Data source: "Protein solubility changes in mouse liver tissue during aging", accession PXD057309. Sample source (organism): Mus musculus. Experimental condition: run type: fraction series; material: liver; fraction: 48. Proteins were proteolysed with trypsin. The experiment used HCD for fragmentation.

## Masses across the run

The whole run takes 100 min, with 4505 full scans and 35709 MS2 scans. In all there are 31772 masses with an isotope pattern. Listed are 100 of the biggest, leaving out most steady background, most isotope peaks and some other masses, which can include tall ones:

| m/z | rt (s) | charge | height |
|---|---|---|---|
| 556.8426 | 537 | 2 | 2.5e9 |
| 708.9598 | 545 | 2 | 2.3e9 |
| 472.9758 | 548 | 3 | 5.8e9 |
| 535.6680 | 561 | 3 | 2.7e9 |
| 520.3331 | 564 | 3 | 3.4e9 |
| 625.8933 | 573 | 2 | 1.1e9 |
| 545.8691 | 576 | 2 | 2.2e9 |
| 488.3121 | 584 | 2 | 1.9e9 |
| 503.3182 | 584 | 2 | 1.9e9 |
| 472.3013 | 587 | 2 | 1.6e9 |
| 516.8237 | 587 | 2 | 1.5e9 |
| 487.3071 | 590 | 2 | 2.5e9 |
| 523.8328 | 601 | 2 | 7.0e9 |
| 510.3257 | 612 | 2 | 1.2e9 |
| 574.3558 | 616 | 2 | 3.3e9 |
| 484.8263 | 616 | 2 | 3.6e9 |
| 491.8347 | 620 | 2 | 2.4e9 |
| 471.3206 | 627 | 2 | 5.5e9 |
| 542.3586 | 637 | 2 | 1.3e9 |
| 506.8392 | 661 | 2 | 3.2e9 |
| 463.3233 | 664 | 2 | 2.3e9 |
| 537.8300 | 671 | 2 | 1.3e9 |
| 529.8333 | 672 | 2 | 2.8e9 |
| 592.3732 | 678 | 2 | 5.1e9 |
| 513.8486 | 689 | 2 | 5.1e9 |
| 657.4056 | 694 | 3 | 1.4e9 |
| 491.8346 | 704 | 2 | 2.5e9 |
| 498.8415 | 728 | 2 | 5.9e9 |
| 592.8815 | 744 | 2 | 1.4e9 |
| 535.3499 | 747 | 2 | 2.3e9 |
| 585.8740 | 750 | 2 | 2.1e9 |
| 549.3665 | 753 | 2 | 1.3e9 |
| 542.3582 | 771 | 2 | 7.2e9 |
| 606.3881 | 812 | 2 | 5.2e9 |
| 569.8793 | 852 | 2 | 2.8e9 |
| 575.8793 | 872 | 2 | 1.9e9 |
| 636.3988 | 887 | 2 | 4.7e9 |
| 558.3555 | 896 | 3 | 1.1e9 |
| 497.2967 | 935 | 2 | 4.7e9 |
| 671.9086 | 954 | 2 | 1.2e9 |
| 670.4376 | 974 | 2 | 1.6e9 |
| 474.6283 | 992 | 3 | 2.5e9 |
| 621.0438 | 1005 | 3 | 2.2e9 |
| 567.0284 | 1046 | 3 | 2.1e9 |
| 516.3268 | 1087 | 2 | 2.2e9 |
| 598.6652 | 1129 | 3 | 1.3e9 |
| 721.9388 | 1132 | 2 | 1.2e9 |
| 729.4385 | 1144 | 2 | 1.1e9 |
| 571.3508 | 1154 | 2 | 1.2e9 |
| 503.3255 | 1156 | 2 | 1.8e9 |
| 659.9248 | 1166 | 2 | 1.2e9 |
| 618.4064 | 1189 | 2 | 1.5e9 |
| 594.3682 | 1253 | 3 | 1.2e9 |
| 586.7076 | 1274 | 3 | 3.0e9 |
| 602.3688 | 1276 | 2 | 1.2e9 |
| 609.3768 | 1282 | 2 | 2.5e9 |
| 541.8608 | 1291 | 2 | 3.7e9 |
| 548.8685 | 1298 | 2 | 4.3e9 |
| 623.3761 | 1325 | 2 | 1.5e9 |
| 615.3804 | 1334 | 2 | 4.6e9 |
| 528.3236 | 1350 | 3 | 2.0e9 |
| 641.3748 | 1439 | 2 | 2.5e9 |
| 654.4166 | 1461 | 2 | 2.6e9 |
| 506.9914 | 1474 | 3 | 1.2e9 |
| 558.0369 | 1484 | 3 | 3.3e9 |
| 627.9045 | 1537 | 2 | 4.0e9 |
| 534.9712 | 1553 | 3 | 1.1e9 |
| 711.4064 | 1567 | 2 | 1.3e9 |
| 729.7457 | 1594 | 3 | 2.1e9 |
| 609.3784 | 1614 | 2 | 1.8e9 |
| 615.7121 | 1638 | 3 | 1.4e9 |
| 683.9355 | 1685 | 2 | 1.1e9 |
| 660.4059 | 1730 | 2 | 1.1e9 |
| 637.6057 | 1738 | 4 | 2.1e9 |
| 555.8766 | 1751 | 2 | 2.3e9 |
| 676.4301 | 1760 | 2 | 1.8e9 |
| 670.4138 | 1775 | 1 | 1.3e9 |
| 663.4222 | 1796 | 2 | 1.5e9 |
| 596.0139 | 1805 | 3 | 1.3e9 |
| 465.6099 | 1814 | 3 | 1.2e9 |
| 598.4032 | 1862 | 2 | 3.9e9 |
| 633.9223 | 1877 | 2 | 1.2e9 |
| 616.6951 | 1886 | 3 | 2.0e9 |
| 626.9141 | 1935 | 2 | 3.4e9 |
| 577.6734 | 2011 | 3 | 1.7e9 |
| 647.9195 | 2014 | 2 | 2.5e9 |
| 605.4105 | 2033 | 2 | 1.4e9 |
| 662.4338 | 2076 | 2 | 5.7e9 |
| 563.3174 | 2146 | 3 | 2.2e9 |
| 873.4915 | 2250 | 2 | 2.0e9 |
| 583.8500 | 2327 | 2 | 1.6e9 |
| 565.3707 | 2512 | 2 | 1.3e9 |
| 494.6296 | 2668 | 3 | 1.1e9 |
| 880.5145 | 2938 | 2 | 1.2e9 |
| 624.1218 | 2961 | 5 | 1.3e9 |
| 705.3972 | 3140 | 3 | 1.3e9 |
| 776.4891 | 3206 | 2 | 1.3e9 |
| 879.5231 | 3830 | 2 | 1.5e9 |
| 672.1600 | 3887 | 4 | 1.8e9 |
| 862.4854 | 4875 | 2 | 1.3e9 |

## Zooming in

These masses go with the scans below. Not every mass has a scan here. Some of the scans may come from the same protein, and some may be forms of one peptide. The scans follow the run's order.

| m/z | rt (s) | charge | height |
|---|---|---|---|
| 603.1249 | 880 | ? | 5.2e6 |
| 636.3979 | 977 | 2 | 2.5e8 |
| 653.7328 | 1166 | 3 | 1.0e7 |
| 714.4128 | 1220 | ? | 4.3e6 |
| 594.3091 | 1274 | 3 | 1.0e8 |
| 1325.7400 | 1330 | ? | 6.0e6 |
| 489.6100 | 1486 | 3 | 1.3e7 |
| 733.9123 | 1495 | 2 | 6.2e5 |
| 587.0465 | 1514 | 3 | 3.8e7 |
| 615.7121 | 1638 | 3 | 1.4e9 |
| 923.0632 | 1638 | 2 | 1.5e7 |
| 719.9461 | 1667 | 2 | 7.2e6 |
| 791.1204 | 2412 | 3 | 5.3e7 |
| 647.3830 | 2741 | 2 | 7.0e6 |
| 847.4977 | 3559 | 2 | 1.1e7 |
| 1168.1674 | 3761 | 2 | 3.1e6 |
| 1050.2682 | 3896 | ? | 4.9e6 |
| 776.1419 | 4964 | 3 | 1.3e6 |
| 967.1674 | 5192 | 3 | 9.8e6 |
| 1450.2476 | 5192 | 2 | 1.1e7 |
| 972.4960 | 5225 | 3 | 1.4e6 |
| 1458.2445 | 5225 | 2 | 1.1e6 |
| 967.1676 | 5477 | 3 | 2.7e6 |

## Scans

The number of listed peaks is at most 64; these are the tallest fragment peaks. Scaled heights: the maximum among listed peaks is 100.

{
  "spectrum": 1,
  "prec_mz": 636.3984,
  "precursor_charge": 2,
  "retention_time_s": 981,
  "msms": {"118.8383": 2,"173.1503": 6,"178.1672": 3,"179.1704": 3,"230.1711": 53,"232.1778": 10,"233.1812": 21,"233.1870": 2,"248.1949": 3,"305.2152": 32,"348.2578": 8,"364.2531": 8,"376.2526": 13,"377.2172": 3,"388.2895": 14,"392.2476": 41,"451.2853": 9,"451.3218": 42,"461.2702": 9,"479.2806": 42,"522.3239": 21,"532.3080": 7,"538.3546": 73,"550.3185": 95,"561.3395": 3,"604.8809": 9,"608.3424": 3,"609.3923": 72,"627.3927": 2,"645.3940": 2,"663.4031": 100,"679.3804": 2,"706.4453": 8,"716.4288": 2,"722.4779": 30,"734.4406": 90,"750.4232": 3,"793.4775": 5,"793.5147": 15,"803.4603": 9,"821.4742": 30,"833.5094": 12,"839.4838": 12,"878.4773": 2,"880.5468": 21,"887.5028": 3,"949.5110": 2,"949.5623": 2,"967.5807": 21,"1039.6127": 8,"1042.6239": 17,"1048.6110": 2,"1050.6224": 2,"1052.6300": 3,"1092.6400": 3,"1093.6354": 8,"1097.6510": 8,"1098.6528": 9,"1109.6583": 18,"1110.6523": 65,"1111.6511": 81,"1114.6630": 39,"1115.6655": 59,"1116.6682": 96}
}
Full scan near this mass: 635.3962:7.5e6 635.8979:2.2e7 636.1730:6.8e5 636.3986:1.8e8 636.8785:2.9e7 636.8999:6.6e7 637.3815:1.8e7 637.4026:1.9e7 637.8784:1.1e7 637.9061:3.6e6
Ranking: {"[+304.2071]-SSALASK[+304.2071]": "99%"}
Fragment ions: 305.22 is tag ion; 364.25 is a_1; 392.25 is b_1; 451.29 is a_2; 451.32 is y_1; 461.27 is b_2-H2O; 479.28 is b_2; 522.32 is a_3; 532.31 is b_3-H2O; 538.35 is y_2; 550.32 is b_3; 609.39 is y_3; 627.39 is p-H2O^2; 645.39 is b_4-H2O; 663.40 is b_4; 706.45 is a_5; 716.43 is b_5-H2O; 722.48 is y_4; 734.44 is b_5; 793.48 is a_6; 793.51 is y_5; 803.46 is b_6-H2O; 821.47 is b_6; 880.55 is y_6

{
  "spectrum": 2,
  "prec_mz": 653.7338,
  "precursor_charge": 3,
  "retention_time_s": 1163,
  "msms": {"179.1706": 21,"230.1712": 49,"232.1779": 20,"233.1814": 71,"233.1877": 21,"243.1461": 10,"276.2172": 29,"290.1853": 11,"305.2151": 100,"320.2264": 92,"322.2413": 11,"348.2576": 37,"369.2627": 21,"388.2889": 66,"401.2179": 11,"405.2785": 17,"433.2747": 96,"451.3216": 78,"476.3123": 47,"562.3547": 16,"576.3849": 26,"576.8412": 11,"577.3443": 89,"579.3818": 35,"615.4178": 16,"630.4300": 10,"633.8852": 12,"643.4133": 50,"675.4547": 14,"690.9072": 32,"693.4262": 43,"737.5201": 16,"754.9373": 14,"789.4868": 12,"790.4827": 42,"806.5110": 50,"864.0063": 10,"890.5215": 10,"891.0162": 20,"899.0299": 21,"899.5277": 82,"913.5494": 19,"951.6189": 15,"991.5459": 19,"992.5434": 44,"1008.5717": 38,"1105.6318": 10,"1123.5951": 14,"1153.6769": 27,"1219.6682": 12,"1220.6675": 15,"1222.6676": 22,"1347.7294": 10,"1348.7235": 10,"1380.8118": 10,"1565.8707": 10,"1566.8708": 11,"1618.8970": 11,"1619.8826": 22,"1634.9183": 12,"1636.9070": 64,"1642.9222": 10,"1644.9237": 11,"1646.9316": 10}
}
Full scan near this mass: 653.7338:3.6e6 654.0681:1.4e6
Ranking: {"[+304.2071]-K[+304.2071]VDSDLNQK[+304.2071]": "99%"}
Fragment ions: 305.22 is tag ion; 369.26 is b_1^2; 451.32 is y_1; 476.31 is b_3^2; 562.35 is y_2-NH3; 577.34 is b_5^2; 579.38 is y_2; 633.89 is b_6^2; 690.91 is b_7^2; 693.43 is y_3; 737.52 is b_1; 754.94 is b_8^2; 789.49 is y_4-NH3; 806.51 is y_4; 951.62 is b_3; 991.55 is y_6-NH3; 1008.57 is y_6; 1123.60 is y_7; 1153.68 is b_5; 1222.67 is y_8; 1380.81 is b_7

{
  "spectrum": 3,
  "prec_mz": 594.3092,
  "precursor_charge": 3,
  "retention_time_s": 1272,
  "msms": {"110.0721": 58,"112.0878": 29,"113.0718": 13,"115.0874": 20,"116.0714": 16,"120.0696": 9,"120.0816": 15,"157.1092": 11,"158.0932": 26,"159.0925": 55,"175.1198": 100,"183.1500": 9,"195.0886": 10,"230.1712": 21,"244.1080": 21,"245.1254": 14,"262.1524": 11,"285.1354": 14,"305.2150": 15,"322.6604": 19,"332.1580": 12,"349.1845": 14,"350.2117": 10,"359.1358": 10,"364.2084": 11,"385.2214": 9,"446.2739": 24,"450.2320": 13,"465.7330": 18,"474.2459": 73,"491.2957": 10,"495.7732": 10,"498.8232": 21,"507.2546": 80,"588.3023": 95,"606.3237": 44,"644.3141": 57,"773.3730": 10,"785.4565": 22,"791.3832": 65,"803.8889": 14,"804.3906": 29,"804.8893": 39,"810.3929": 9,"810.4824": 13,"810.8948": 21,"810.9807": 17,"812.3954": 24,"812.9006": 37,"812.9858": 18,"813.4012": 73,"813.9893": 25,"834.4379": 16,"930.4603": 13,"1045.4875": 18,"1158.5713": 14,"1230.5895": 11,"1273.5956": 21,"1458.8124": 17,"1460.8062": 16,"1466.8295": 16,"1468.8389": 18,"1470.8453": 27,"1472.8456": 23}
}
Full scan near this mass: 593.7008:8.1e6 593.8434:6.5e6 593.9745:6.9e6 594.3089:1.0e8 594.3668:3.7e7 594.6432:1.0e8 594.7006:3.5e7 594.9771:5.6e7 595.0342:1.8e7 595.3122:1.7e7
Ranking: {"[+304.2071]-WDLDRFHGTSSR": "99%"}
Fragment ions: 110.07 is immonium H; 112.09 is immonium R-NH3; 120.08 is immonium F; 157.11 is y_1-H2O; 158.09 is y_1-NH3; 159.09 is immonium W; 175.12 is y_1; 195.09 is int(HG); 245.13 is y_2-NH3; 262.15 is y_2; 285.14 is int(FH); 305.22 is tag ion; 322.66 is y_6^2; 332.16 is y_3-NH3; 349.18 is y_3; 385.22 is int(LDR); 450.23 is y_4; 465.73 is y_8-NH3^2; 474.25 is y_8^2; 491.30 is b_1; 495.77 is b_5^2; 507.25 is y_5; 588.30 is y_10^2; 606.32 is b_2; 644.31 is y_6; 773.37 is y_7-H2O; 791.38 is y_7; 834.44 is b_4; 930.46 is y_8-NH3; 1045.49 is y_9-NH3; 1158.57 is y_10-NH3; 1273.60 is y_11-NH3

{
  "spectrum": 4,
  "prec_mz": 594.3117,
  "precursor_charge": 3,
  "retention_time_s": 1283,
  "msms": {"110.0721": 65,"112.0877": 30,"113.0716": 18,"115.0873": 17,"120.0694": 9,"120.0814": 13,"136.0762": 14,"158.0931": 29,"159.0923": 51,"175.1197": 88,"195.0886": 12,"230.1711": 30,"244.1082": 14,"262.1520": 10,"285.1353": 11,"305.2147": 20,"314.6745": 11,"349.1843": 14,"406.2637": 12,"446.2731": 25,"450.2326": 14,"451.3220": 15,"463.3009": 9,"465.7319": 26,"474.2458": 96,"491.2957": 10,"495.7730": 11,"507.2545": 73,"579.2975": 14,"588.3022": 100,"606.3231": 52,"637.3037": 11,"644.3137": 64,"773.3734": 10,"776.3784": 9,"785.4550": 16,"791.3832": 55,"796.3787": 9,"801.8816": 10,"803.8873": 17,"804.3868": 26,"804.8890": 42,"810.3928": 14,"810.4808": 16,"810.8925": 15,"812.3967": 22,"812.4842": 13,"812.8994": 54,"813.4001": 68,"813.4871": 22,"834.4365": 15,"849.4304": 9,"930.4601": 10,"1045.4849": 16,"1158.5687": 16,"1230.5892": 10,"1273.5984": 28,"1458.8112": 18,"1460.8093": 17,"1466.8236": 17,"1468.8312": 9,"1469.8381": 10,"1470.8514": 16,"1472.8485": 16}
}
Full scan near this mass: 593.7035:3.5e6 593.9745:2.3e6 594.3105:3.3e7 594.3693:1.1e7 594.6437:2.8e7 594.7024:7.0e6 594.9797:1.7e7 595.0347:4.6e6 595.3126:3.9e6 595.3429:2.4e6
The same precursor as scan 3 and at about the same time. Recurring here: scan 3's y_2, y_3, y_4, y_5, y_6, y_7, y_8^2 and y_10^2.
Ranking: {"[+304.2071]-WDLDRFHGTSSR": "99%"}
Fragment ions: 110.07 is immonium H; 112.09 is immonium R-NH3; 120.08 is immonium F; 158.09 is y_1-NH3; 159.09 is immonium W; 175.12 is y_1; 195.09 is int(HG); 262.15 is y_2; 285.14 is int(FH); 305.21 is tag ion; 349.18 is y_3; 450.23 is y_4; 463.30 is a_1; 465.73 is y_8-NH3^2; 474.25 is y_8^2; 491.30 is b_1; 495.77 is b_5^2; 507.25 is y_5; 579.30 is y_10-H2O^2; 588.30 is y_10^2; 606.32 is b_2; 637.30 is y_11-NH3^2; 644.31 is y_6; 773.37 is y_7-H2O; 791.38 is y_7; 834.44 is b_4; 930.46 is y_8-NH3; 1045.48 is y_9-NH3; 1158.57 is y_10-NH3; 1273.60 is y_11-NH3

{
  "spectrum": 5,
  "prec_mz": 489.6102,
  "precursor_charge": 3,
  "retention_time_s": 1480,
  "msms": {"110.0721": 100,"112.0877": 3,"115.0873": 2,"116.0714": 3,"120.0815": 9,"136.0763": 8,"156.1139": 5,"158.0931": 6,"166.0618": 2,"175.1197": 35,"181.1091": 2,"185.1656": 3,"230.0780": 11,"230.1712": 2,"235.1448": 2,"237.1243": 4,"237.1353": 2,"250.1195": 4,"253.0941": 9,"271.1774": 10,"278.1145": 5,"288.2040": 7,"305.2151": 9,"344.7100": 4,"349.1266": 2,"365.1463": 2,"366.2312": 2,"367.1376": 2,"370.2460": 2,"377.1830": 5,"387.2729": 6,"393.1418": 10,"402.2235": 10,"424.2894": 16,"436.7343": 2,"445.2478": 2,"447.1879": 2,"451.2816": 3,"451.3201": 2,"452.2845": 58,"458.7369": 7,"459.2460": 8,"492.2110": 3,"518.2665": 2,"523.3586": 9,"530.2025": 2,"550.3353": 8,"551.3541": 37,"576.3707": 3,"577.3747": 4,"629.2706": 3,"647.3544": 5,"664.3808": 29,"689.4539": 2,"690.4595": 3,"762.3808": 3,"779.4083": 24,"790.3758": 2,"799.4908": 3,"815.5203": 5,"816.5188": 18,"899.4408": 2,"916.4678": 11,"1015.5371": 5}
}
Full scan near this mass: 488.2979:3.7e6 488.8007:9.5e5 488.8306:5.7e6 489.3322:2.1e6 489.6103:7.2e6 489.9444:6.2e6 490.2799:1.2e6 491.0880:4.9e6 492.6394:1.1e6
Ranking: {"[+304.2071]-FVHDNYVIR": "99%"}
Fragment ions: 110.07 is immonium H; 112.09 is immonium R-NH3; 120.08 is immonium F; 136.08 is immonium Y; 158.09 is y_1-NH3; 175.12 is y_1; 230.08 is int(DN); 237.14 is int(VH); 250.12 is int(NY-CO); 253.09 is int(HD); 271.18 is y_2-NH3; 278.11 is int(NY); 288.20 is y_2; 305.22 is tag ion; 344.71 is b_3^2; 367.14 is int(HDN); 370.25 is y_3-NH3; 377.18 is int(NYV); 387.27 is y_3; 393.14 is int(DNY); 402.22 is b_4^2; 424.29 is a_1; 452.28 is b_1; 458.74 is y_7^2; 459.25 is b_5^2; 492.21 is int(DNYV); 523.36 is a_2; 530.20 is int(HDNY); 550.34 is y_4; 551.35 is b_2; 647.35 is y_5-NH3; 664.38 is y_5; 762.38 is y_6-NH3; 779.41 is y_6; 899.44 is y_7-NH3; 916.47 is y_7; 1015.54 is y_8

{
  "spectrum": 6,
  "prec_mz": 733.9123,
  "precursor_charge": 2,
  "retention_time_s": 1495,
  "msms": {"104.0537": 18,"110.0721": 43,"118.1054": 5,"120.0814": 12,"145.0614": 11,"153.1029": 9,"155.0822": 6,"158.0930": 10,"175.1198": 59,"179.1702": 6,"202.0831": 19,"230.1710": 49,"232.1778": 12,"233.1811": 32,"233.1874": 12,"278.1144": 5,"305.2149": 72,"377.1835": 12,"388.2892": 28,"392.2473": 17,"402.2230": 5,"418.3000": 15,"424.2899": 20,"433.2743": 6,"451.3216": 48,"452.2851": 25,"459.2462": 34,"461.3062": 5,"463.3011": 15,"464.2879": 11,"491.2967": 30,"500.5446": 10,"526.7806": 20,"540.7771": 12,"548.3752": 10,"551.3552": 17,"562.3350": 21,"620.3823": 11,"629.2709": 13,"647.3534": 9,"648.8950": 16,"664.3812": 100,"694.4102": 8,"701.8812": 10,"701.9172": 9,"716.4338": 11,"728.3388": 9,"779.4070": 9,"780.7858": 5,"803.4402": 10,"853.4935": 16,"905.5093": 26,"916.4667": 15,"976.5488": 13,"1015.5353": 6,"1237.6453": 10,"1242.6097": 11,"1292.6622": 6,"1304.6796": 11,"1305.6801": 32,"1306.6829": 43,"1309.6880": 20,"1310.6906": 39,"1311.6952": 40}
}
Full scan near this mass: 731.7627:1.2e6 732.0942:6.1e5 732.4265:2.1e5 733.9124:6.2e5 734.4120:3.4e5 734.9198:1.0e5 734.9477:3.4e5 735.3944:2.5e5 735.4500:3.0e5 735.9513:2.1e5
Same neutral mass as scan 5, in a different charge state and at about the same time. Recurring here: scan 5's b_2, b_4^2, b_5^2, y_1, y_5, y_6, y_7 and y_8.
Ranking: {"[+304.2071]-FVHDNYVIR": "99%"}
Fragment ions: 110.07 is immonium H; 120.08 is immonium F; 158.09 is y_1-NH3; 175.12 is y_1; 305.21 is tag ion; 377.18 is int(NYV); 402.22 is b_4^2; 424.29 is a_1; 452.29 is b_1; 459.25 is b_5^2; 540.78 is b_6^2; 551.36 is b_2; 647.35 is y_5-NH3; 664.38 is y_5; 779.41 is y_6; 803.44 is b_4; 916.47 is y_7; 1015.54 is y_8

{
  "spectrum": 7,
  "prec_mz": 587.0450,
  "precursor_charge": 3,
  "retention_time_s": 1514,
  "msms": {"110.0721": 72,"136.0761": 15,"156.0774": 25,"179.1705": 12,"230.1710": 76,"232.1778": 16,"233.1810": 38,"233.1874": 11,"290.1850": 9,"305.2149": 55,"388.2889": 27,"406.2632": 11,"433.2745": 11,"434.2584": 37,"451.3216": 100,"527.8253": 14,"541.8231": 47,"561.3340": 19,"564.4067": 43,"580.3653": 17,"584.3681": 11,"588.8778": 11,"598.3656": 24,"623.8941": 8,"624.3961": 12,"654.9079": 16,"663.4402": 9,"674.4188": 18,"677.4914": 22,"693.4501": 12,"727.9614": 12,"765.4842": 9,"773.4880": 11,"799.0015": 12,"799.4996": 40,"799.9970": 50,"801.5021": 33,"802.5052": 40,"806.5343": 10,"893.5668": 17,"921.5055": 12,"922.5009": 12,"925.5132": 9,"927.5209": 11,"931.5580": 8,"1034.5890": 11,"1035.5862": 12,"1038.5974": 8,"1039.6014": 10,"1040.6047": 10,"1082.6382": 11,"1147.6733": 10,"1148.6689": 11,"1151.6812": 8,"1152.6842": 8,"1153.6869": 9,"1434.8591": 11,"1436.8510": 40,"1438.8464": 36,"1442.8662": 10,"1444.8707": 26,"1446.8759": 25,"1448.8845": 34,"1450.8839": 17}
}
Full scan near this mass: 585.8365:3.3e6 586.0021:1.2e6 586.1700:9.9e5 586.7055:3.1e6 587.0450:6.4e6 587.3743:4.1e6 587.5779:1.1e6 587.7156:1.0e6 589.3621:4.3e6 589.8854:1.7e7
Ranking: {"[+304.2071]-EK[+304.2071]SEILK[+304.2071]": "95%"}
Fragment ions: 305.21 is tag ion; 406.26 is a_1; 434.26 is b_1; 451.32 is y_1; 541.82 is b_4^2; 564.41 is y_2; 598.37 is b_5^2; 654.91 is b_6^2; 663.44 is y_6^2; 677.49 is y_3; 806.53 is y_4; 893.57 is y_5; 1082.64 is b_4

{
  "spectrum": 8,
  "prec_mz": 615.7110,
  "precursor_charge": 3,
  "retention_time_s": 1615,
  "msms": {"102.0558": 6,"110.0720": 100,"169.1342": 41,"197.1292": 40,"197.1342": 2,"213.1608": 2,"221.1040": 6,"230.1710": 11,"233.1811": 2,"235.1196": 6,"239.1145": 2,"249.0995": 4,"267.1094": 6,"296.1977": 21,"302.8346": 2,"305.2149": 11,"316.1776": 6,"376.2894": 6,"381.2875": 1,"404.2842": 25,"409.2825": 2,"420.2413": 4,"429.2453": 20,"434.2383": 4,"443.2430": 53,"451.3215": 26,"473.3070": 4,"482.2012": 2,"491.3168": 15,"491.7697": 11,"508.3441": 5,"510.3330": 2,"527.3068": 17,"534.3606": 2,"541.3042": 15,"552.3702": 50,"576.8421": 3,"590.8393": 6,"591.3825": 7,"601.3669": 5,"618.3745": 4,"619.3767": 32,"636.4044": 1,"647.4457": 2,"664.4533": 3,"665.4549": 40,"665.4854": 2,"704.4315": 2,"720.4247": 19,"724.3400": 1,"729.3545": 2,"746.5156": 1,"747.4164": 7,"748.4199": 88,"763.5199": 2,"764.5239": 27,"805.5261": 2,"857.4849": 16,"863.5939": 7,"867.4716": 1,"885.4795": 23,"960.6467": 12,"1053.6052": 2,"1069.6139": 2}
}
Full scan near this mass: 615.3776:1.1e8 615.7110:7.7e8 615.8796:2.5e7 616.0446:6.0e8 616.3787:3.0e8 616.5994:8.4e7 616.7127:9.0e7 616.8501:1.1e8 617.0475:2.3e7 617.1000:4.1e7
Ranking: {"[+304.2071]-VSQEHPVVLTK[+304.2071]": "99%"}
Fragment ions: 102.06 is immonium E; 110.07 is immonium H; 169.13 is int(PV-CO); 197.13 is int(PV); 213.16 is int(VL); 235.12 is int(HP); 239.11 is int(EH-CO); 249.10 is int(EH-H2O); 267.11 is int(EH); 296.20 is int(PVV); 305.21 is tag ion; 376.29 is a_1; 404.28 is b_1; 409.28 is int(PVVL); 434.24 is b_5-H2O^2; 443.24 is b_5^2; 451.32 is y_1; 473.31 is b_2-H2O; 482.20 is int(SQEH); 491.32 is b_2; 491.77 is b_6^2; 510.33 is int(PVVLT); 534.36 is y_2-H2O; 541.30 is b_7^2; 552.37 is y_2; 590.84 is b_8^2; 591.38 is a_3; 601.37 is b_3-H2O; 619.38 is b_3; 647.45 is y_3-H2O; 665.45 is y_3; 720.42 is a_4; 746.52 is y_4-H2O; 748.42 is b_4; 764.52 is y_4; 857.48 is a_5; 863.59 is y_5; 867.47 is b_5-H2O; 885.48 is b_5; 960.65 is y_6

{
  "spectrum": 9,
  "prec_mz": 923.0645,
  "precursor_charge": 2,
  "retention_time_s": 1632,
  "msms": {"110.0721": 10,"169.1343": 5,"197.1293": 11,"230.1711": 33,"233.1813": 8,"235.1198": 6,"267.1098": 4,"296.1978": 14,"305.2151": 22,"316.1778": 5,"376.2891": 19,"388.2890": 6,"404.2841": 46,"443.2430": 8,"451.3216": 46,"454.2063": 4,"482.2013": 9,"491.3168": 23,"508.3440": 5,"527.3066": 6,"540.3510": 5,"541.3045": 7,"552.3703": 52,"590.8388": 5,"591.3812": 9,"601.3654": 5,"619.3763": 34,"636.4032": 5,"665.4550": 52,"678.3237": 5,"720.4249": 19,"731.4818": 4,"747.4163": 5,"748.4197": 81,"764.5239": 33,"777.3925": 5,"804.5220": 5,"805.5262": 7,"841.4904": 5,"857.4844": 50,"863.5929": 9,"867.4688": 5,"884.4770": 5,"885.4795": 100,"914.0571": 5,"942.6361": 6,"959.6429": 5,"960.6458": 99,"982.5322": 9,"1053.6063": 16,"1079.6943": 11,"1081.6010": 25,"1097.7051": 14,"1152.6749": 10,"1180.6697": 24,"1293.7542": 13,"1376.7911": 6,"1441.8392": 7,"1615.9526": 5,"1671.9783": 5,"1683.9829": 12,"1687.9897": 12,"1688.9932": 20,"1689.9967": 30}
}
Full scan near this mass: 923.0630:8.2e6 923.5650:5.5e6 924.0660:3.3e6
The same neutral mass as scan 8, at another charge and at about the same time. Recurring here: that scan's b_7^2, b_8^2, y_1, y_2, y_3, y_4, y_5 and y_6.
Ranking: {"[+304.2071]-VSQEHPVVLTK[+304.2071]": "99%"}
Fragment ions: 110.07 is immonium H; 169.13 is int(PV-CO); 197.13 is int(PV); 235.12 is int(HP); 267.11 is int(EH); 296.20 is int(PVV); 305.22 is tag ion; 376.29 is a_1; 404.28 is b_1; 443.24 is b_5^2; 451.32 is y_1; 482.20 is int(SQEH); 491.32 is b_2; 540.35 is y_7-H2O^2; 541.30 is b_7^2; 552.37 is y_2; 590.84 is b_8^2; 591.38 is a_3; 601.37 is b_3-H2O; 619.38 is b_3; 665.46 is y_3; 720.42 is a_4; 748.42 is b_4; 764.52 is y_4; 857.48 is a_5; 863.59 is y_5; 867.47 is b_5-H2O; 885.48 is b_5; 914.06 is p-H2O^2; 942.64 is y_6-H2O; 960.65 is y_6; 982.53 is b_6; 1053.61 is a_7; 1079.69 is y_7-H2O; 1081.60 is b_7; 1097.71 is y_7; 1152.67 is a_8; 1180.67 is b_8; 1293.75 is b_9; 1376.79 is b_10-H2O; 1441.84 is y_10

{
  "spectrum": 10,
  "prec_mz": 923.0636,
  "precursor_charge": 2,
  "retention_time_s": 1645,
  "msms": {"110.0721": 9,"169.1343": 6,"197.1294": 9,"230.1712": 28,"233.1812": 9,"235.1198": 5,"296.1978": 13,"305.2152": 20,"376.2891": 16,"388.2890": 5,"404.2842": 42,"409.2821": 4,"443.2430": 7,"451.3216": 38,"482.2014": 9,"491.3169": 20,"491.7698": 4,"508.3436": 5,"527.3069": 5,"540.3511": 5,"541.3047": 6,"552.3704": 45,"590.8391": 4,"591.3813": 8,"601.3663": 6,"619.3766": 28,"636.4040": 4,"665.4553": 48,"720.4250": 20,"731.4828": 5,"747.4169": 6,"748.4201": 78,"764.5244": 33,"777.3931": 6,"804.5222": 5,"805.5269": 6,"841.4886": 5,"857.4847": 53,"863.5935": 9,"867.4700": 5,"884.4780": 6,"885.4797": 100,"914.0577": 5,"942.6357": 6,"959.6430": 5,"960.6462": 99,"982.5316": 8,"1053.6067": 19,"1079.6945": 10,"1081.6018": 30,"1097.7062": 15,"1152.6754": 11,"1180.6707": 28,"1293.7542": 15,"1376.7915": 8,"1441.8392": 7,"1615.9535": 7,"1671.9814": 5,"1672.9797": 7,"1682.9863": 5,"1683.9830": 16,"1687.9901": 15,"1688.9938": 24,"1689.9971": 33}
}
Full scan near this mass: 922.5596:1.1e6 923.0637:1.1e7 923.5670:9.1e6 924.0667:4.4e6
Same neutral mass as scan 8, at another charge and at about the same time. Shared peaks include scan 8's b_7^2, b_8^2, y_1, y_2, y_3, y_4, y_5 and y_6.
Ranking: {"[+304.2071]-VSQEHPVVLTK[+304.2071]": "99%"}
Fragment ions: 110.07 is immonium H; 169.13 is int(PV-CO); 197.13 is int(PV); 235.12 is int(HP); 296.20 is int(PVV); 305.22 is tag ion; 376.29 is a_1; 404.28 is b_1; 409.28 is int(PVVL); 443.24 is b_5^2; 451.32 is y_1; 482.20 is int(SQEH); 491.32 is b_2; 491.77 is b_6^2; 540.35 is y_7-H2O^2; 541.30 is b_7^2; 552.37 is y_2; 590.84 is b_8^2; 591.38 is a_3; 601.37 is b_3-H2O; 619.38 is b_3; 665.46 is y_3; 720.43 is a_4; 748.42 is b_4; 764.52 is y_4; 857.48 is a_5; 863.59 is y_5; 867.47 is b_5-H2O; 885.48 is b_5; 914.06 is p-H2O^2; 942.64 is y_6-H2O; 960.65 is y_6; 982.53 is b_6; 1053.61 is a_7; 1079.69 is y_7-H2O; 1081.60 is b_7; 1097.71 is y_7; 1152.68 is a_8; 1180.67 is b_8; 1293.75 is b_9; 1376.79 is b_10-H2O; 1441.84 is y_10

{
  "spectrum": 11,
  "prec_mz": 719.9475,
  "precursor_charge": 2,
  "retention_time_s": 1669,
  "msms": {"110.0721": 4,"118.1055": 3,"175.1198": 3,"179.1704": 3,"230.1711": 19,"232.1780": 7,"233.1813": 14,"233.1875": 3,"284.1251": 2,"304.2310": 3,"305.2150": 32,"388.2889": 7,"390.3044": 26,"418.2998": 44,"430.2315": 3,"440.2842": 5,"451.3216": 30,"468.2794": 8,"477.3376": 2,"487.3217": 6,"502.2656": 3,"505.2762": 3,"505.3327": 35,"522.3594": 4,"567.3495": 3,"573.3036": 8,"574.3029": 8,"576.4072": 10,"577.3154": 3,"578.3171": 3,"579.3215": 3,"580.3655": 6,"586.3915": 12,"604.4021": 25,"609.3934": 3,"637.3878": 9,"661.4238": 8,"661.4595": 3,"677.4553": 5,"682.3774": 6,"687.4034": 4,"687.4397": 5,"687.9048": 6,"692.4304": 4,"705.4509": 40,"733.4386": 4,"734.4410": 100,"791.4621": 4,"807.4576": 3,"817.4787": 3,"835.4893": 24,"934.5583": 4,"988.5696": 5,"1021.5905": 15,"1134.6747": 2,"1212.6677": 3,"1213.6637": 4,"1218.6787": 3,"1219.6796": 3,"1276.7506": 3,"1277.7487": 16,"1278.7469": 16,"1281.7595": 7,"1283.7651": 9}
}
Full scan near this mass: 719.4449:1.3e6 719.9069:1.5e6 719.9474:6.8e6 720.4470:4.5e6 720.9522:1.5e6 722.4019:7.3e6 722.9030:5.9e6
Ranking: {"[+304.2071]-ISVTPGEK[+304.2071]": "99%"}
Fragment ions: 284.13 is int(PGE); 305.22 is tag ion; 390.30 is a_1; 418.30 is b_1; 451.32 is y_1; 477.34 is a_2; 487.32 is b_2-H2O; 505.33 is b_2; 576.41 is a_3; 580.37 is y_2; 586.39 is b_3-H2O; 604.40 is b_3; 637.39 is y_3; 677.46 is a_4; 687.44 is b_4-H2O; 705.45 is b_4; 734.44 is y_4; 817.48 is y_5-H2O; 835.49 is y_5; 934.56 is y_6; 988.57 is b_7; 1021.59 is y_7

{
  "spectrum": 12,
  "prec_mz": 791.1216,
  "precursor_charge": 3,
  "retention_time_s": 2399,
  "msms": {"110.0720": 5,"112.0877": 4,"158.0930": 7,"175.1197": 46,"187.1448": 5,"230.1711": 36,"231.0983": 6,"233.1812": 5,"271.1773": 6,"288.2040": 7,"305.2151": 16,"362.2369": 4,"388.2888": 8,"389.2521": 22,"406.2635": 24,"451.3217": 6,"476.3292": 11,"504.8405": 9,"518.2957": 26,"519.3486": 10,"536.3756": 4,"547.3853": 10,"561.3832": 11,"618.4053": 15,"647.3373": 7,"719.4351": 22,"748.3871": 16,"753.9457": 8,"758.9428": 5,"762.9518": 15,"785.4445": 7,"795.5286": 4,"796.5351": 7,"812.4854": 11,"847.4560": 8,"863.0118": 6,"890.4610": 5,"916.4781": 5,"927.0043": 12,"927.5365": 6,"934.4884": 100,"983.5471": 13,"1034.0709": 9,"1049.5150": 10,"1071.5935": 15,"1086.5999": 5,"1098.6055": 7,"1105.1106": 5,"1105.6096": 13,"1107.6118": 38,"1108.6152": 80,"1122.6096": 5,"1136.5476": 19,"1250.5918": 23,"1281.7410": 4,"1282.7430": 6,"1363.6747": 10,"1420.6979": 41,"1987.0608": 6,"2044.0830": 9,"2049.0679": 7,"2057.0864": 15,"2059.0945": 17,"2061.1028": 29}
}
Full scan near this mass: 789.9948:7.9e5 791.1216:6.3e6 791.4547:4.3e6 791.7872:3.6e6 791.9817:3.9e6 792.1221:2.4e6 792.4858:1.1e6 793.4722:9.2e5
Ranking: {"[+304.2071]-TLK[+304.2071]GLNSDSVTEETLR": "99%"}
Fragment ions: 112.09 is immonium R-NH3; 158.09 is y_1-NH3; 175.12 is y_1; 231.10 is int(TE); 271.18 is y_2-NH3; 288.20 is y_2; 305.22 is tag ion; 389.25 is y_3; 406.26 is b_1; 476.33 is b_3^2; 504.84 is b_4^2; 518.30 is y_4; 519.35 is b_2; 561.38 is b_5^2; 618.41 is b_6^2; 647.34 is y_5; 719.44 is b_8^2; 748.39 is y_6; 753.95 is b_9-H2O^2; 762.95 is b_9^2; 785.44 is p-NH3^3; 812.49 is b_10^2; 847.46 is y_7; 863.01 is b_11^2; 916.48 is y_8-H2O; 927.00 is y_14^2; 927.54 is b_12^2; 934.49 is y_8; 983.55 is y_15^2; 1034.07 is b_14-NH3^2; 1049.52 is y_9; 1136.55 is y_10; 1250.59 is y_11; 1363.67 is y_12; 1420.70 is y_13

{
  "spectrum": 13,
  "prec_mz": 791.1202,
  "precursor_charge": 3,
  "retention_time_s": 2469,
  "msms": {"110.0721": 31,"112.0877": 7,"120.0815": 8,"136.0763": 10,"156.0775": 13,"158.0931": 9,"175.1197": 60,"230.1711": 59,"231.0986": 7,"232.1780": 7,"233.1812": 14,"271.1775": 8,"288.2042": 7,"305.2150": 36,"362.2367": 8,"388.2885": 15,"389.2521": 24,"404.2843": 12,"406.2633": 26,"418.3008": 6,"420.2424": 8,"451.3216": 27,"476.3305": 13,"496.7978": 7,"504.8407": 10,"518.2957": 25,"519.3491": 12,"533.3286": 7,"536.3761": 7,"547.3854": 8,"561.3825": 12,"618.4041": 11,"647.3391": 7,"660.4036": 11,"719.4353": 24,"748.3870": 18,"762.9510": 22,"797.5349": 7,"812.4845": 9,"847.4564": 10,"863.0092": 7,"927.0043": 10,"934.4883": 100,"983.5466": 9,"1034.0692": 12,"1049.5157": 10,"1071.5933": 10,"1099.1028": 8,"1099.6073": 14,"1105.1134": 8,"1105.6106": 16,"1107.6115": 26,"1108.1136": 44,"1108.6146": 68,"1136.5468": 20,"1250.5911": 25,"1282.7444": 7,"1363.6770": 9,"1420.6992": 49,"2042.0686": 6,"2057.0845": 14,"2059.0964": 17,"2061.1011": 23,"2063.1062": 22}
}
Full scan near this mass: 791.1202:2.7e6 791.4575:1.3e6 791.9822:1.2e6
Same precursor as scan 12. Recurring here: that scan's y_8, y_9, y_10, y_11, y_12, y_13, y_14^2 and y_15^2.
Ranking: {"[+304.2071]-TLK[+304.2071]GLNSDSVTEETLR": "99%"}
Fragment ions: 112.09 is immonium R-NH3; 158.09 is y_1-NH3; 175.12 is y_1; 231.10 is int(TE); 271.18 is y_2-NH3; 288.20 is y_2; 305.22 is tag ion; 389.25 is y_3; 406.26 is b_1; 476.33 is b_3^2; 504.84 is b_4^2; 518.30 is y_4; 519.35 is b_2; 561.38 is b_5^2; 618.40 is b_6^2; 647.34 is y_5; 719.44 is b_8^2; 748.39 is y_6; 762.95 is b_9^2; 812.48 is b_10^2; 847.46 is y_7; 863.01 is b_11^2; 927.00 is y_14^2; 934.49 is y_8; 983.55 is y_15^2; 1034.07 is b_14-NH3^2; 1049.52 is y_9; 1136.55 is y_10; 1250.59 is y_11; 1363.68 is y_12; 1420.70 is y_13

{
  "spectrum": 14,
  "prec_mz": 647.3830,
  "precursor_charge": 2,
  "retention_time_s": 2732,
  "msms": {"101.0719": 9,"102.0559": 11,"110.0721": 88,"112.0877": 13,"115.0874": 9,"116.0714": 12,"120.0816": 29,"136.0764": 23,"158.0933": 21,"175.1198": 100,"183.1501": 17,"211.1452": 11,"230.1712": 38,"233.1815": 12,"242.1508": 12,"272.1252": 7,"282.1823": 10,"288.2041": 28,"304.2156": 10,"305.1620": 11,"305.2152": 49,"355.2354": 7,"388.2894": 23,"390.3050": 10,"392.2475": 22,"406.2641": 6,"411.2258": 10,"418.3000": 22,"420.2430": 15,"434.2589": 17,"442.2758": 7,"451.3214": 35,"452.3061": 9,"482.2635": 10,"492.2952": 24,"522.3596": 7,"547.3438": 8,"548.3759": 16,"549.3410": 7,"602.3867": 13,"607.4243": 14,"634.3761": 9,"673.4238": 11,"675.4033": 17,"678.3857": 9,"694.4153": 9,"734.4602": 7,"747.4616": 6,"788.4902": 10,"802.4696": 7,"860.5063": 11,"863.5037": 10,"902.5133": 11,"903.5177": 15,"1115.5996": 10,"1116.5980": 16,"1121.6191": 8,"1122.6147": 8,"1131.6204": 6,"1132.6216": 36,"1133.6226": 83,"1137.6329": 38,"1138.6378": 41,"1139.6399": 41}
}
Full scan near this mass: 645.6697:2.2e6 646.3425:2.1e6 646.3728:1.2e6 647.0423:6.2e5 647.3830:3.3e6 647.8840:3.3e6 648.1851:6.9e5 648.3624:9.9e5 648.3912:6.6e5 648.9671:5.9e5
Ranking: {"[+304.2071]-SPIAEAVFR": "99%"}
Fragment ions: 102.06 is immonium E; 112.09 is immonium R-NH3; 120.08 is immonium F; 158.09 is y_1-NH3; 175.12 is y_1; 272.13 is int(AEA); 282.18 is int(PIA); 305.16 is y_2-NH3; 305.22 is tag ion; 392.25 is b_1; 411.23 is int(PIAE); 482.26 is int(PIAEA); 492.30 is y_4; 602.39 is b_3; 673.42 is b_4; 802.47 is b_5; 902.51 is y_8

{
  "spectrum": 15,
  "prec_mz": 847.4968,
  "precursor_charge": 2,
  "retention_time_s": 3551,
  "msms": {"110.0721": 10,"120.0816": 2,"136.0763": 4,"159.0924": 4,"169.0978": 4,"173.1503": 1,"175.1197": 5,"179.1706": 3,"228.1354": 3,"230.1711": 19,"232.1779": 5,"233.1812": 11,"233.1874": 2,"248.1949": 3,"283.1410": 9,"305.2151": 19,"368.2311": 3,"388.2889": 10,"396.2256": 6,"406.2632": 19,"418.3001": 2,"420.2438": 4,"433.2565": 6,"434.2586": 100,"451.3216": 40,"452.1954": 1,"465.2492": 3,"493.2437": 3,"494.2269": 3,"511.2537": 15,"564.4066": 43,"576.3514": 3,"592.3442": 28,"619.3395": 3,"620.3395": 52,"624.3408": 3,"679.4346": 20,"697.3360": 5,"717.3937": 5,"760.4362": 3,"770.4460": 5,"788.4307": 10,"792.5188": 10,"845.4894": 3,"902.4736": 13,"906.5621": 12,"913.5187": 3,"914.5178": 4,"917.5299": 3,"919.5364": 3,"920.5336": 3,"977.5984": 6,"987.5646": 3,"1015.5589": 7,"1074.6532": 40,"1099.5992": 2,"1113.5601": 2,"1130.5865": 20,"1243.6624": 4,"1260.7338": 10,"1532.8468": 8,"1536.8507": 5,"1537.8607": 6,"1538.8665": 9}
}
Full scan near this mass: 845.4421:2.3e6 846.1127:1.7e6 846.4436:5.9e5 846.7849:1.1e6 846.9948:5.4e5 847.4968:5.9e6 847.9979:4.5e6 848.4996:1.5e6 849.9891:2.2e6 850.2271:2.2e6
Ranking: {"[+304.2071]-EWPANLDLK[+304.2071]": "99%"}
Fragment ions: 159.09 is immonium W; 169.10 is int(PA); 228.14 is int(NL); 283.14 is int(PAN); 305.22 is tag ion; 396.23 is int(PANL); 406.26 is a_1; 434.26 is b_1; 451.32 is y_1; 511.25 is int(PANLD); 564.41 is y_2; 592.34 is a_2; 620.34 is b_2; 624.34 is int(PANLDL); 679.43 is y_3; 717.39 is b_3; 760.44 is a_4; 788.43 is b_4; 792.52 is y_4; 902.47 is b_5; 906.56 is y_5; 977.60 is y_6; 987.56 is a_6; 1015.56 is b_6; 1074.65 is y_7; 1113.56 is b_7-NH3; 1130.59 is b_7; 1243.66 is b_8; 1260.73 is y_8

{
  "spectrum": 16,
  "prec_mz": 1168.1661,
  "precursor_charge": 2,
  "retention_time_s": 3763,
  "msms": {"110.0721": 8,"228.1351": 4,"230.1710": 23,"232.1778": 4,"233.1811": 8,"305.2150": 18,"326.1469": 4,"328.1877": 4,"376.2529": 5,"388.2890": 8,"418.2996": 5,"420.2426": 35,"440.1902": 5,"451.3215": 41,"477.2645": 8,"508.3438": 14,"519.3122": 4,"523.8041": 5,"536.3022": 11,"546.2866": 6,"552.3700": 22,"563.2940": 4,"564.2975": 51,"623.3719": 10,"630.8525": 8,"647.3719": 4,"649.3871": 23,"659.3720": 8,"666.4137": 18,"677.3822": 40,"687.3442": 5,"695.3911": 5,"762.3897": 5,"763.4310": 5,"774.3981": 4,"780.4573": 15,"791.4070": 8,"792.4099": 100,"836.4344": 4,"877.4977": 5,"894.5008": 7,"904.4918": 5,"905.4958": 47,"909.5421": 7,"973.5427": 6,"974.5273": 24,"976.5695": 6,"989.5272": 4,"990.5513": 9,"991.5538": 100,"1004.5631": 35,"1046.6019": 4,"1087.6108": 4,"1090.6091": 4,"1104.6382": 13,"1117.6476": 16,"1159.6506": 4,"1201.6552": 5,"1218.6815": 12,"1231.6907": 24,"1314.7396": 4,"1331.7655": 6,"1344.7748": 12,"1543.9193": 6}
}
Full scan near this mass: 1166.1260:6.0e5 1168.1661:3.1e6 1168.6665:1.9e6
Ranking: {"[+304.2071]-DGSIDLVINLPNNNTK[+304.2071]": "99%"}
Fragment ions: 228.14 is int(IN); 305.22 is tag ion; 326.15 is int(PNN); 328.19 is int(DLV); 420.24 is b_1; 440.19 is int(PNNN); 451.32 is y_1; 477.26 is b_2; 536.30 is a_3; 546.29 is b_3-H2O; 552.37 is y_2; 564.30 is b_3; 649.39 is y_3-NH3; 659.37 is b_4-H2O; 666.41 is y_3; 677.38 is b_4; 763.43 is y_4-NH3; 774.40 is b_5-H2O; 780.46 is y_4; 792.41 is b_5; 877.50 is a_6; 894.50 is y_5; 905.50 is b_6; 973.54 is y_6-H2O; 974.53 is y_6-NH3; 976.57 is a_7; 991.55 is y_6; 1004.56 is b_7; 1087.61 is y_7-NH3; 1104.64 is y_7; 1117.65 is b_8; 1159.65 is p-NH3^2; 1201.66 is y_8-NH3; 1218.68 is y_8; 1231.69 is b_9; 1314.74 is y_9-NH3; 1331.77 is y_9; 1344.77 is b_10; 1543.92 is y_11

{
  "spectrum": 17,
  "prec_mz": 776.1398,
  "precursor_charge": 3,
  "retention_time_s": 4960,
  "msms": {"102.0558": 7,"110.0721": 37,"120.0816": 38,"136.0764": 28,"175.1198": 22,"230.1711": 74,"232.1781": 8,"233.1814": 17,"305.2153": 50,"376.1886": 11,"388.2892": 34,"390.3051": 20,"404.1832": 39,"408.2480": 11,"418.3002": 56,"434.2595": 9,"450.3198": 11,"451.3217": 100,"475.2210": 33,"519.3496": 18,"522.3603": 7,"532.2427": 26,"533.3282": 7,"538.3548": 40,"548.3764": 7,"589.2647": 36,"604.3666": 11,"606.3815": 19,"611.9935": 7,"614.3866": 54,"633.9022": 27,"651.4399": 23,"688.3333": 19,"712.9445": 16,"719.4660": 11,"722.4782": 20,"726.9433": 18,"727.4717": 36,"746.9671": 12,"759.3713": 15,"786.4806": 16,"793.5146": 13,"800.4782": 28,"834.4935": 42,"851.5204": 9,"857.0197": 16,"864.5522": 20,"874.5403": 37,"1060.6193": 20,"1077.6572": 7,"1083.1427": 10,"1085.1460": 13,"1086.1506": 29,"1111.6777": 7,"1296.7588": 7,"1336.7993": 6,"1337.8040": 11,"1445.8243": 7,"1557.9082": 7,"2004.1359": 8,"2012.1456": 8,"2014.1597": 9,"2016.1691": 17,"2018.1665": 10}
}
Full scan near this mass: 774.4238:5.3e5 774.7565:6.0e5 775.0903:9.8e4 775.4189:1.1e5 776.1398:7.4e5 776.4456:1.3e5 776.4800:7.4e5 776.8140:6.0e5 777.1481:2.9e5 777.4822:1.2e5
Ranking: {"[+304.2071]-LTSIDK[+304.2071]WFLYK[+304.2071]": "99%"}
Fragment ions: 120.08 is immonium F; 136.08 is immonium Y; 305.22 is tag ion; 390.31 is a_1; 418.30 is b_1; 451.32 is y_1; 519.35 is b_2; 606.38 is b_3; 614.39 is y_2; 633.90 is b_6^2; 719.47 is b_4; 726.94 is b_7^2; 727.47 is y_3; 746.97 is y_6^2; 800.48 is b_8^2; 834.49 is b_5; 857.02 is b_9^2; 874.54 is y_4; 1060.62 is y_5

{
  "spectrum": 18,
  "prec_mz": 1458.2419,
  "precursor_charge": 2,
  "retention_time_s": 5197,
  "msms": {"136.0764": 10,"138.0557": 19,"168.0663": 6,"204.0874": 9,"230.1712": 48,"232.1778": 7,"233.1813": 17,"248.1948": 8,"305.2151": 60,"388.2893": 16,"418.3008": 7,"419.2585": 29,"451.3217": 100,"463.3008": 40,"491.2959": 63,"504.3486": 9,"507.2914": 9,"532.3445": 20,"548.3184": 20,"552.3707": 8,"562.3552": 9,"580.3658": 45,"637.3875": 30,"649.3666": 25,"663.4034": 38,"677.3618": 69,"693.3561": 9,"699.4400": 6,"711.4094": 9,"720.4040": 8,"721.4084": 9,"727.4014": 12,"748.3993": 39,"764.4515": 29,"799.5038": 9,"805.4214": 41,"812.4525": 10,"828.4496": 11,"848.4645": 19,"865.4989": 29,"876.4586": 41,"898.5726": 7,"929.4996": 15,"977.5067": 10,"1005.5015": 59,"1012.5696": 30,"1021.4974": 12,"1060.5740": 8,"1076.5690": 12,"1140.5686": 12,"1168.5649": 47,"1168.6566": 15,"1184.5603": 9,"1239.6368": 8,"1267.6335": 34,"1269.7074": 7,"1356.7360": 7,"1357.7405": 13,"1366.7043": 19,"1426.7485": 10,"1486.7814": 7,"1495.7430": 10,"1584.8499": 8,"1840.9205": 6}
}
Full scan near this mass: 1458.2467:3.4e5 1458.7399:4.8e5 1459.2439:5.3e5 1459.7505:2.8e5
Ranking: {"[+304.2071]-WGEAGAEYVVESTGVFTTM[+15.9949]EK[+304.2071]": "99%"}
Fragment ions: 136.08 is immonium Y; 305.22 is tag ion; 451.32 is y_1; 463.30 is a_1; 491.30 is b_1; 548.32 is b_2; 562.36 is y_2-H2O; 580.37 is y_2; 649.37 is a_3; 663.40 is y_3-CH4SO; 677.36 is b_3; 720.40 is a_4; 727.40 is y_3; 748.40 is b_4; 764.45 is y_4-CH4SO; 805.42 is b_5; 828.45 is y_4; 848.46 is a_6; 865.50 is y_5-CH4SO; 876.46 is b_6; 929.50 is y_5; 977.51 is a_7; 1005.50 is b_7; 1012.57 is y_6-CH4SO; 1076.57 is y_6; 1140.57 is a_8; 1168.56 is b_8; 1168.66 is y_8-CH4SO; 1239.64 is a_9; 1267.63 is b_9; 1269.71 is y_9-CH4SO; 1356.74 is y_10-CH4SO; 1366.70 is b_10; 1495.74 is b_11; 1584.85 is y_12-CH4SO

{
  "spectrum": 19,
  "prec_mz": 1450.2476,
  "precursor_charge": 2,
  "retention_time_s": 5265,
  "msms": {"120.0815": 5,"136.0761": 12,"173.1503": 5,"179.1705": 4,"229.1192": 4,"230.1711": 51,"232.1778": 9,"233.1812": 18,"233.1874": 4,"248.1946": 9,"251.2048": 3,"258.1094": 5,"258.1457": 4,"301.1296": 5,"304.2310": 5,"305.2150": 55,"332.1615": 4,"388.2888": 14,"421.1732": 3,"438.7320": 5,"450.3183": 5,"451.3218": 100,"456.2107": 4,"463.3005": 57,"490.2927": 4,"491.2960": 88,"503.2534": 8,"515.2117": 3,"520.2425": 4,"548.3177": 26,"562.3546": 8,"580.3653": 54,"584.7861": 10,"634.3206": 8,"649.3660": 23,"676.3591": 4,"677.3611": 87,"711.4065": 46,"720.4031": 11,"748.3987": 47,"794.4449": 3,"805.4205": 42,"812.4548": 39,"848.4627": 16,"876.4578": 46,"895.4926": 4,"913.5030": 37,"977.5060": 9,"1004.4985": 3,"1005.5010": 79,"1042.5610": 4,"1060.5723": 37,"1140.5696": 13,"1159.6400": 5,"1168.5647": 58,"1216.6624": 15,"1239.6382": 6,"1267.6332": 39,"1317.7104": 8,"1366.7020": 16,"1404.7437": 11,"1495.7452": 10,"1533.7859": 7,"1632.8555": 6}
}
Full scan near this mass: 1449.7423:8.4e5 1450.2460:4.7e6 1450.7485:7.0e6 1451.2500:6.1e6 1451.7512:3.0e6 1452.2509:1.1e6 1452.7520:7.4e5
Compared with scan 18, the neutral mass is about 15.99 Da lighter. Shared peaks include scan 18's b_6, b_7, b_8, b_9, b_10, b_11, y_1 and y_2. Moved by the same mass: scan 18's y_3 to 711.41, y_4 to 812.45, y_5 to 913.50, y_6 to 1060.57.
Ranking: {"[+304.2071]-WGEAGAEYVVESTGVFTTMEK[+304.2071]": "99%"}
Fragment ions: 120.08 is immonium F; 136.08 is immonium Y; 229.12 is int(VE); 258.11 is int(GEA); 258.15 is int(TGV); 305.22 is tag ion; 421.17 is int(GAEY); 451.32 is y_1; 463.30 is a_1; 491.30 is b_1; 548.32 is b_2; 562.35 is y_2-H2O; 580.37 is y_2; 649.37 is a_3; 677.36 is b_3; 711.41 is y_3; 720.40 is a_4; 748.40 is b_4; 794.44 is y_4-H2O; 805.42 is b_5; 812.45 is y_4; 848.46 is a_6; 876.46 is b_6; 895.49 is y_5-H2O; 913.50 is y_5; 977.51 is a_7; 1005.50 is b_7; 1042.56 is y_6-H2O; 1060.57 is y_6; 1140.57 is a_8; 1159.64 is y_7; 1168.56 is b_8; 1216.66 is y_8; 1239.64 is a_9; 1267.63 is b_9; 1317.71 is y_9; 1366.70 is b_10; 1404.74 is y_10; 1495.75 is b_11; 1533.79 is y_11; 1632.86 is y_12

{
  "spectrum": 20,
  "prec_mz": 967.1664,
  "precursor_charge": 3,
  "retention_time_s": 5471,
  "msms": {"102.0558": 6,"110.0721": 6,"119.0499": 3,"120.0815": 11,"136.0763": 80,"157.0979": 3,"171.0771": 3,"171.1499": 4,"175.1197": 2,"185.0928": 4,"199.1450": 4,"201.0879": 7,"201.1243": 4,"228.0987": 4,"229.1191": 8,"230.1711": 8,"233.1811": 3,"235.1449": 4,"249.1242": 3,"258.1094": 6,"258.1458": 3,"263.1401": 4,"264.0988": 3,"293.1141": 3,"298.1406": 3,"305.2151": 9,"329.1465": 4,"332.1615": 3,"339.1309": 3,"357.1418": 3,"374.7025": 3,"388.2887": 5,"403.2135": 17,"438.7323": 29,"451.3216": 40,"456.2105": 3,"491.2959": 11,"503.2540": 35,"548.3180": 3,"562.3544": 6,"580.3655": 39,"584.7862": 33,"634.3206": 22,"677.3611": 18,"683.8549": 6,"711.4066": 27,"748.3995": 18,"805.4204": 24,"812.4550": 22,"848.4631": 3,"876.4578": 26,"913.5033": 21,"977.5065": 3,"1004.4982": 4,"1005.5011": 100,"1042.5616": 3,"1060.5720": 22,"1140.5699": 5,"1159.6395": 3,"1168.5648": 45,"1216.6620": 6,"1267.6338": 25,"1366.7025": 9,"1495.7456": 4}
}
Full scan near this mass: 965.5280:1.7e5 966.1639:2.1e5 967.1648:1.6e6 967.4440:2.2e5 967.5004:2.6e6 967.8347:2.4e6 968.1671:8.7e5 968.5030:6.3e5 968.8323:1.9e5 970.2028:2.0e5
Same neutral mass as scan 19, in a different charge state, but 3 min later. The peaks in common include that scan's y_1, y_2, y_3, y_4, y_5, y_6, y_7 and y_8.
Ranking: {"[+304.2071]-WGEAGAEYVVESTGVFTTMEK[+304.2071]": "99%"}
Fragment ions: 102.06 is immonium E; 120.08 is immonium F; 136.08 is immonium Y; 157.10 is int(GV); 171.15 is int(VV-CO); 199.15 is int(VV); 201.09 is int(EA); 201.12 is int(VE-CO); 229.12 is int(VE); 235.14 is int(YV-CO); 249.12 is int(FT); 258.11 is int(GEA); 258.15 is int(TGV); 263.14 is int(YV); 293.11 is int(EY); 305.22 is tag ion; 329.15 is int(EAGA); 451.32 is y_1; 491.30 is b_1; 548.32 is b_2; 562.35 is y_2-H2O; 580.37 is y_2; 677.36 is b_3; 711.41 is y_3; 748.40 is b_4; 805.42 is b_5; 812.46 is y_4; 848.46 is a_6; 876.46 is b_6; 913.50 is y_5; 977.51 is a_7; 1005.50 is b_7; 1042.56 is y_6-H2O; 1060.57 is y_6; 1140.57 is a_8; 1159.64 is y_7; 1168.56 is b_8; 1216.66 is y_8; 1267.63 is b_9; 1366.70 is b_10; 1495.75 is b_11

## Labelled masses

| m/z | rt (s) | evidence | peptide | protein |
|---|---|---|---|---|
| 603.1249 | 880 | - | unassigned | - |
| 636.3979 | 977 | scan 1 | [+304.2071]-SSALASK[+304.2071] | Cps1 (or a close relative) |
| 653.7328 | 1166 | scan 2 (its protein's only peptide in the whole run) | [+304.2071]-K[+304.2071]VDSDLNQK[+304.2071] | Ppl (rests on one peptide) |
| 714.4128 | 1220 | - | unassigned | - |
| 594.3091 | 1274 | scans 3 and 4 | [+304.2071]-WDLDRFHGTSSR | Cps1 |
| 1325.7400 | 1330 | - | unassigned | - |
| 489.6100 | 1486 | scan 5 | [+304.2071]-FVHDNYVIR | Cps1 |
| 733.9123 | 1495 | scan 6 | [+304.2071]-FVHDNYVIR | Cps1 |
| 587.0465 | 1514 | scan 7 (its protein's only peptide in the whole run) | [+304.2071]-EK[+304.2071]SEILK[+304.2071] | Nckap1 (rests on one peptide) |
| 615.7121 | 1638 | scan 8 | [+304.2071]-VSQEHPVVLTK[+304.2071] | Cps1 |
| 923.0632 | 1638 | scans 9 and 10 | [+304.2071]-VSQEHPVVLTK[+304.2071] | Cps1 |
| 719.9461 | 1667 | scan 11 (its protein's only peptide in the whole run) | [+304.2071]-ISVTPGEK[+304.2071] | Tll2 (or a close relative) (rests on one peptide) |
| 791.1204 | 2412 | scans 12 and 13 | [+304.2071]-TLK[+304.2071]GLNSDSVTEETLR | Cps1 |
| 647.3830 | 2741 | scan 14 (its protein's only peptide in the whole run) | [+304.2071]-SPIAEAVFR | Acp1 (rests on one peptide) |
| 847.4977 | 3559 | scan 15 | [+304.2071]-EWPANLDLK[+304.2071] | Cps1 |
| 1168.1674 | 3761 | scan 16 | [+304.2071]-DGSIDLVINLPNNNTK[+304.2071] | Cps1 |
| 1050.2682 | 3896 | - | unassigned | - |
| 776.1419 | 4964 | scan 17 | [+304.2071]-LTSIDK[+304.2071]WFLYK[+304.2071] | Cps1 |
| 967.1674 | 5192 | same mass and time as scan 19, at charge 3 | [+304.2071]-WGEAGAEYVVESTGVFTTMEK[+304.2071] | Gapdh |
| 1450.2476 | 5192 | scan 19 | [+304.2071]-WGEAGAEYVVESTGVFTTMEK[+304.2071] | Gapdh |
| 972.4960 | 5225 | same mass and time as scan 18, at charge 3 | [+304.2071]-WGEAGAEYVVESTGVFTTM[+15.9949]EK[+304.2071] | Gapdh |
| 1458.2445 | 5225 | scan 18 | [+304.2071]-WGEAGAEYVVESTGVFTTM[+15.9949]EK[+304.2071] | Gapdh |
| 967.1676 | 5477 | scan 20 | [+304.2071]-WGEAGAEYVVESTGVFTTMEK[+304.2071] | Gapdh |

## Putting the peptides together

- Scans 1, 3, 4, 5, 6, 8, 9, 10, 12, 13, 15, 16 and 17: 8 peptides of Carbamoyl-phosphate synthase [ammonia], mitochondrial (Cps1, Q8C196). These scans cover residues 722-728, 776-787, 832-840, 870-880, 890-905, 1158-1168 and 1429-1453 of its 1500 residues. 1 of the peptides could also come from a close relative.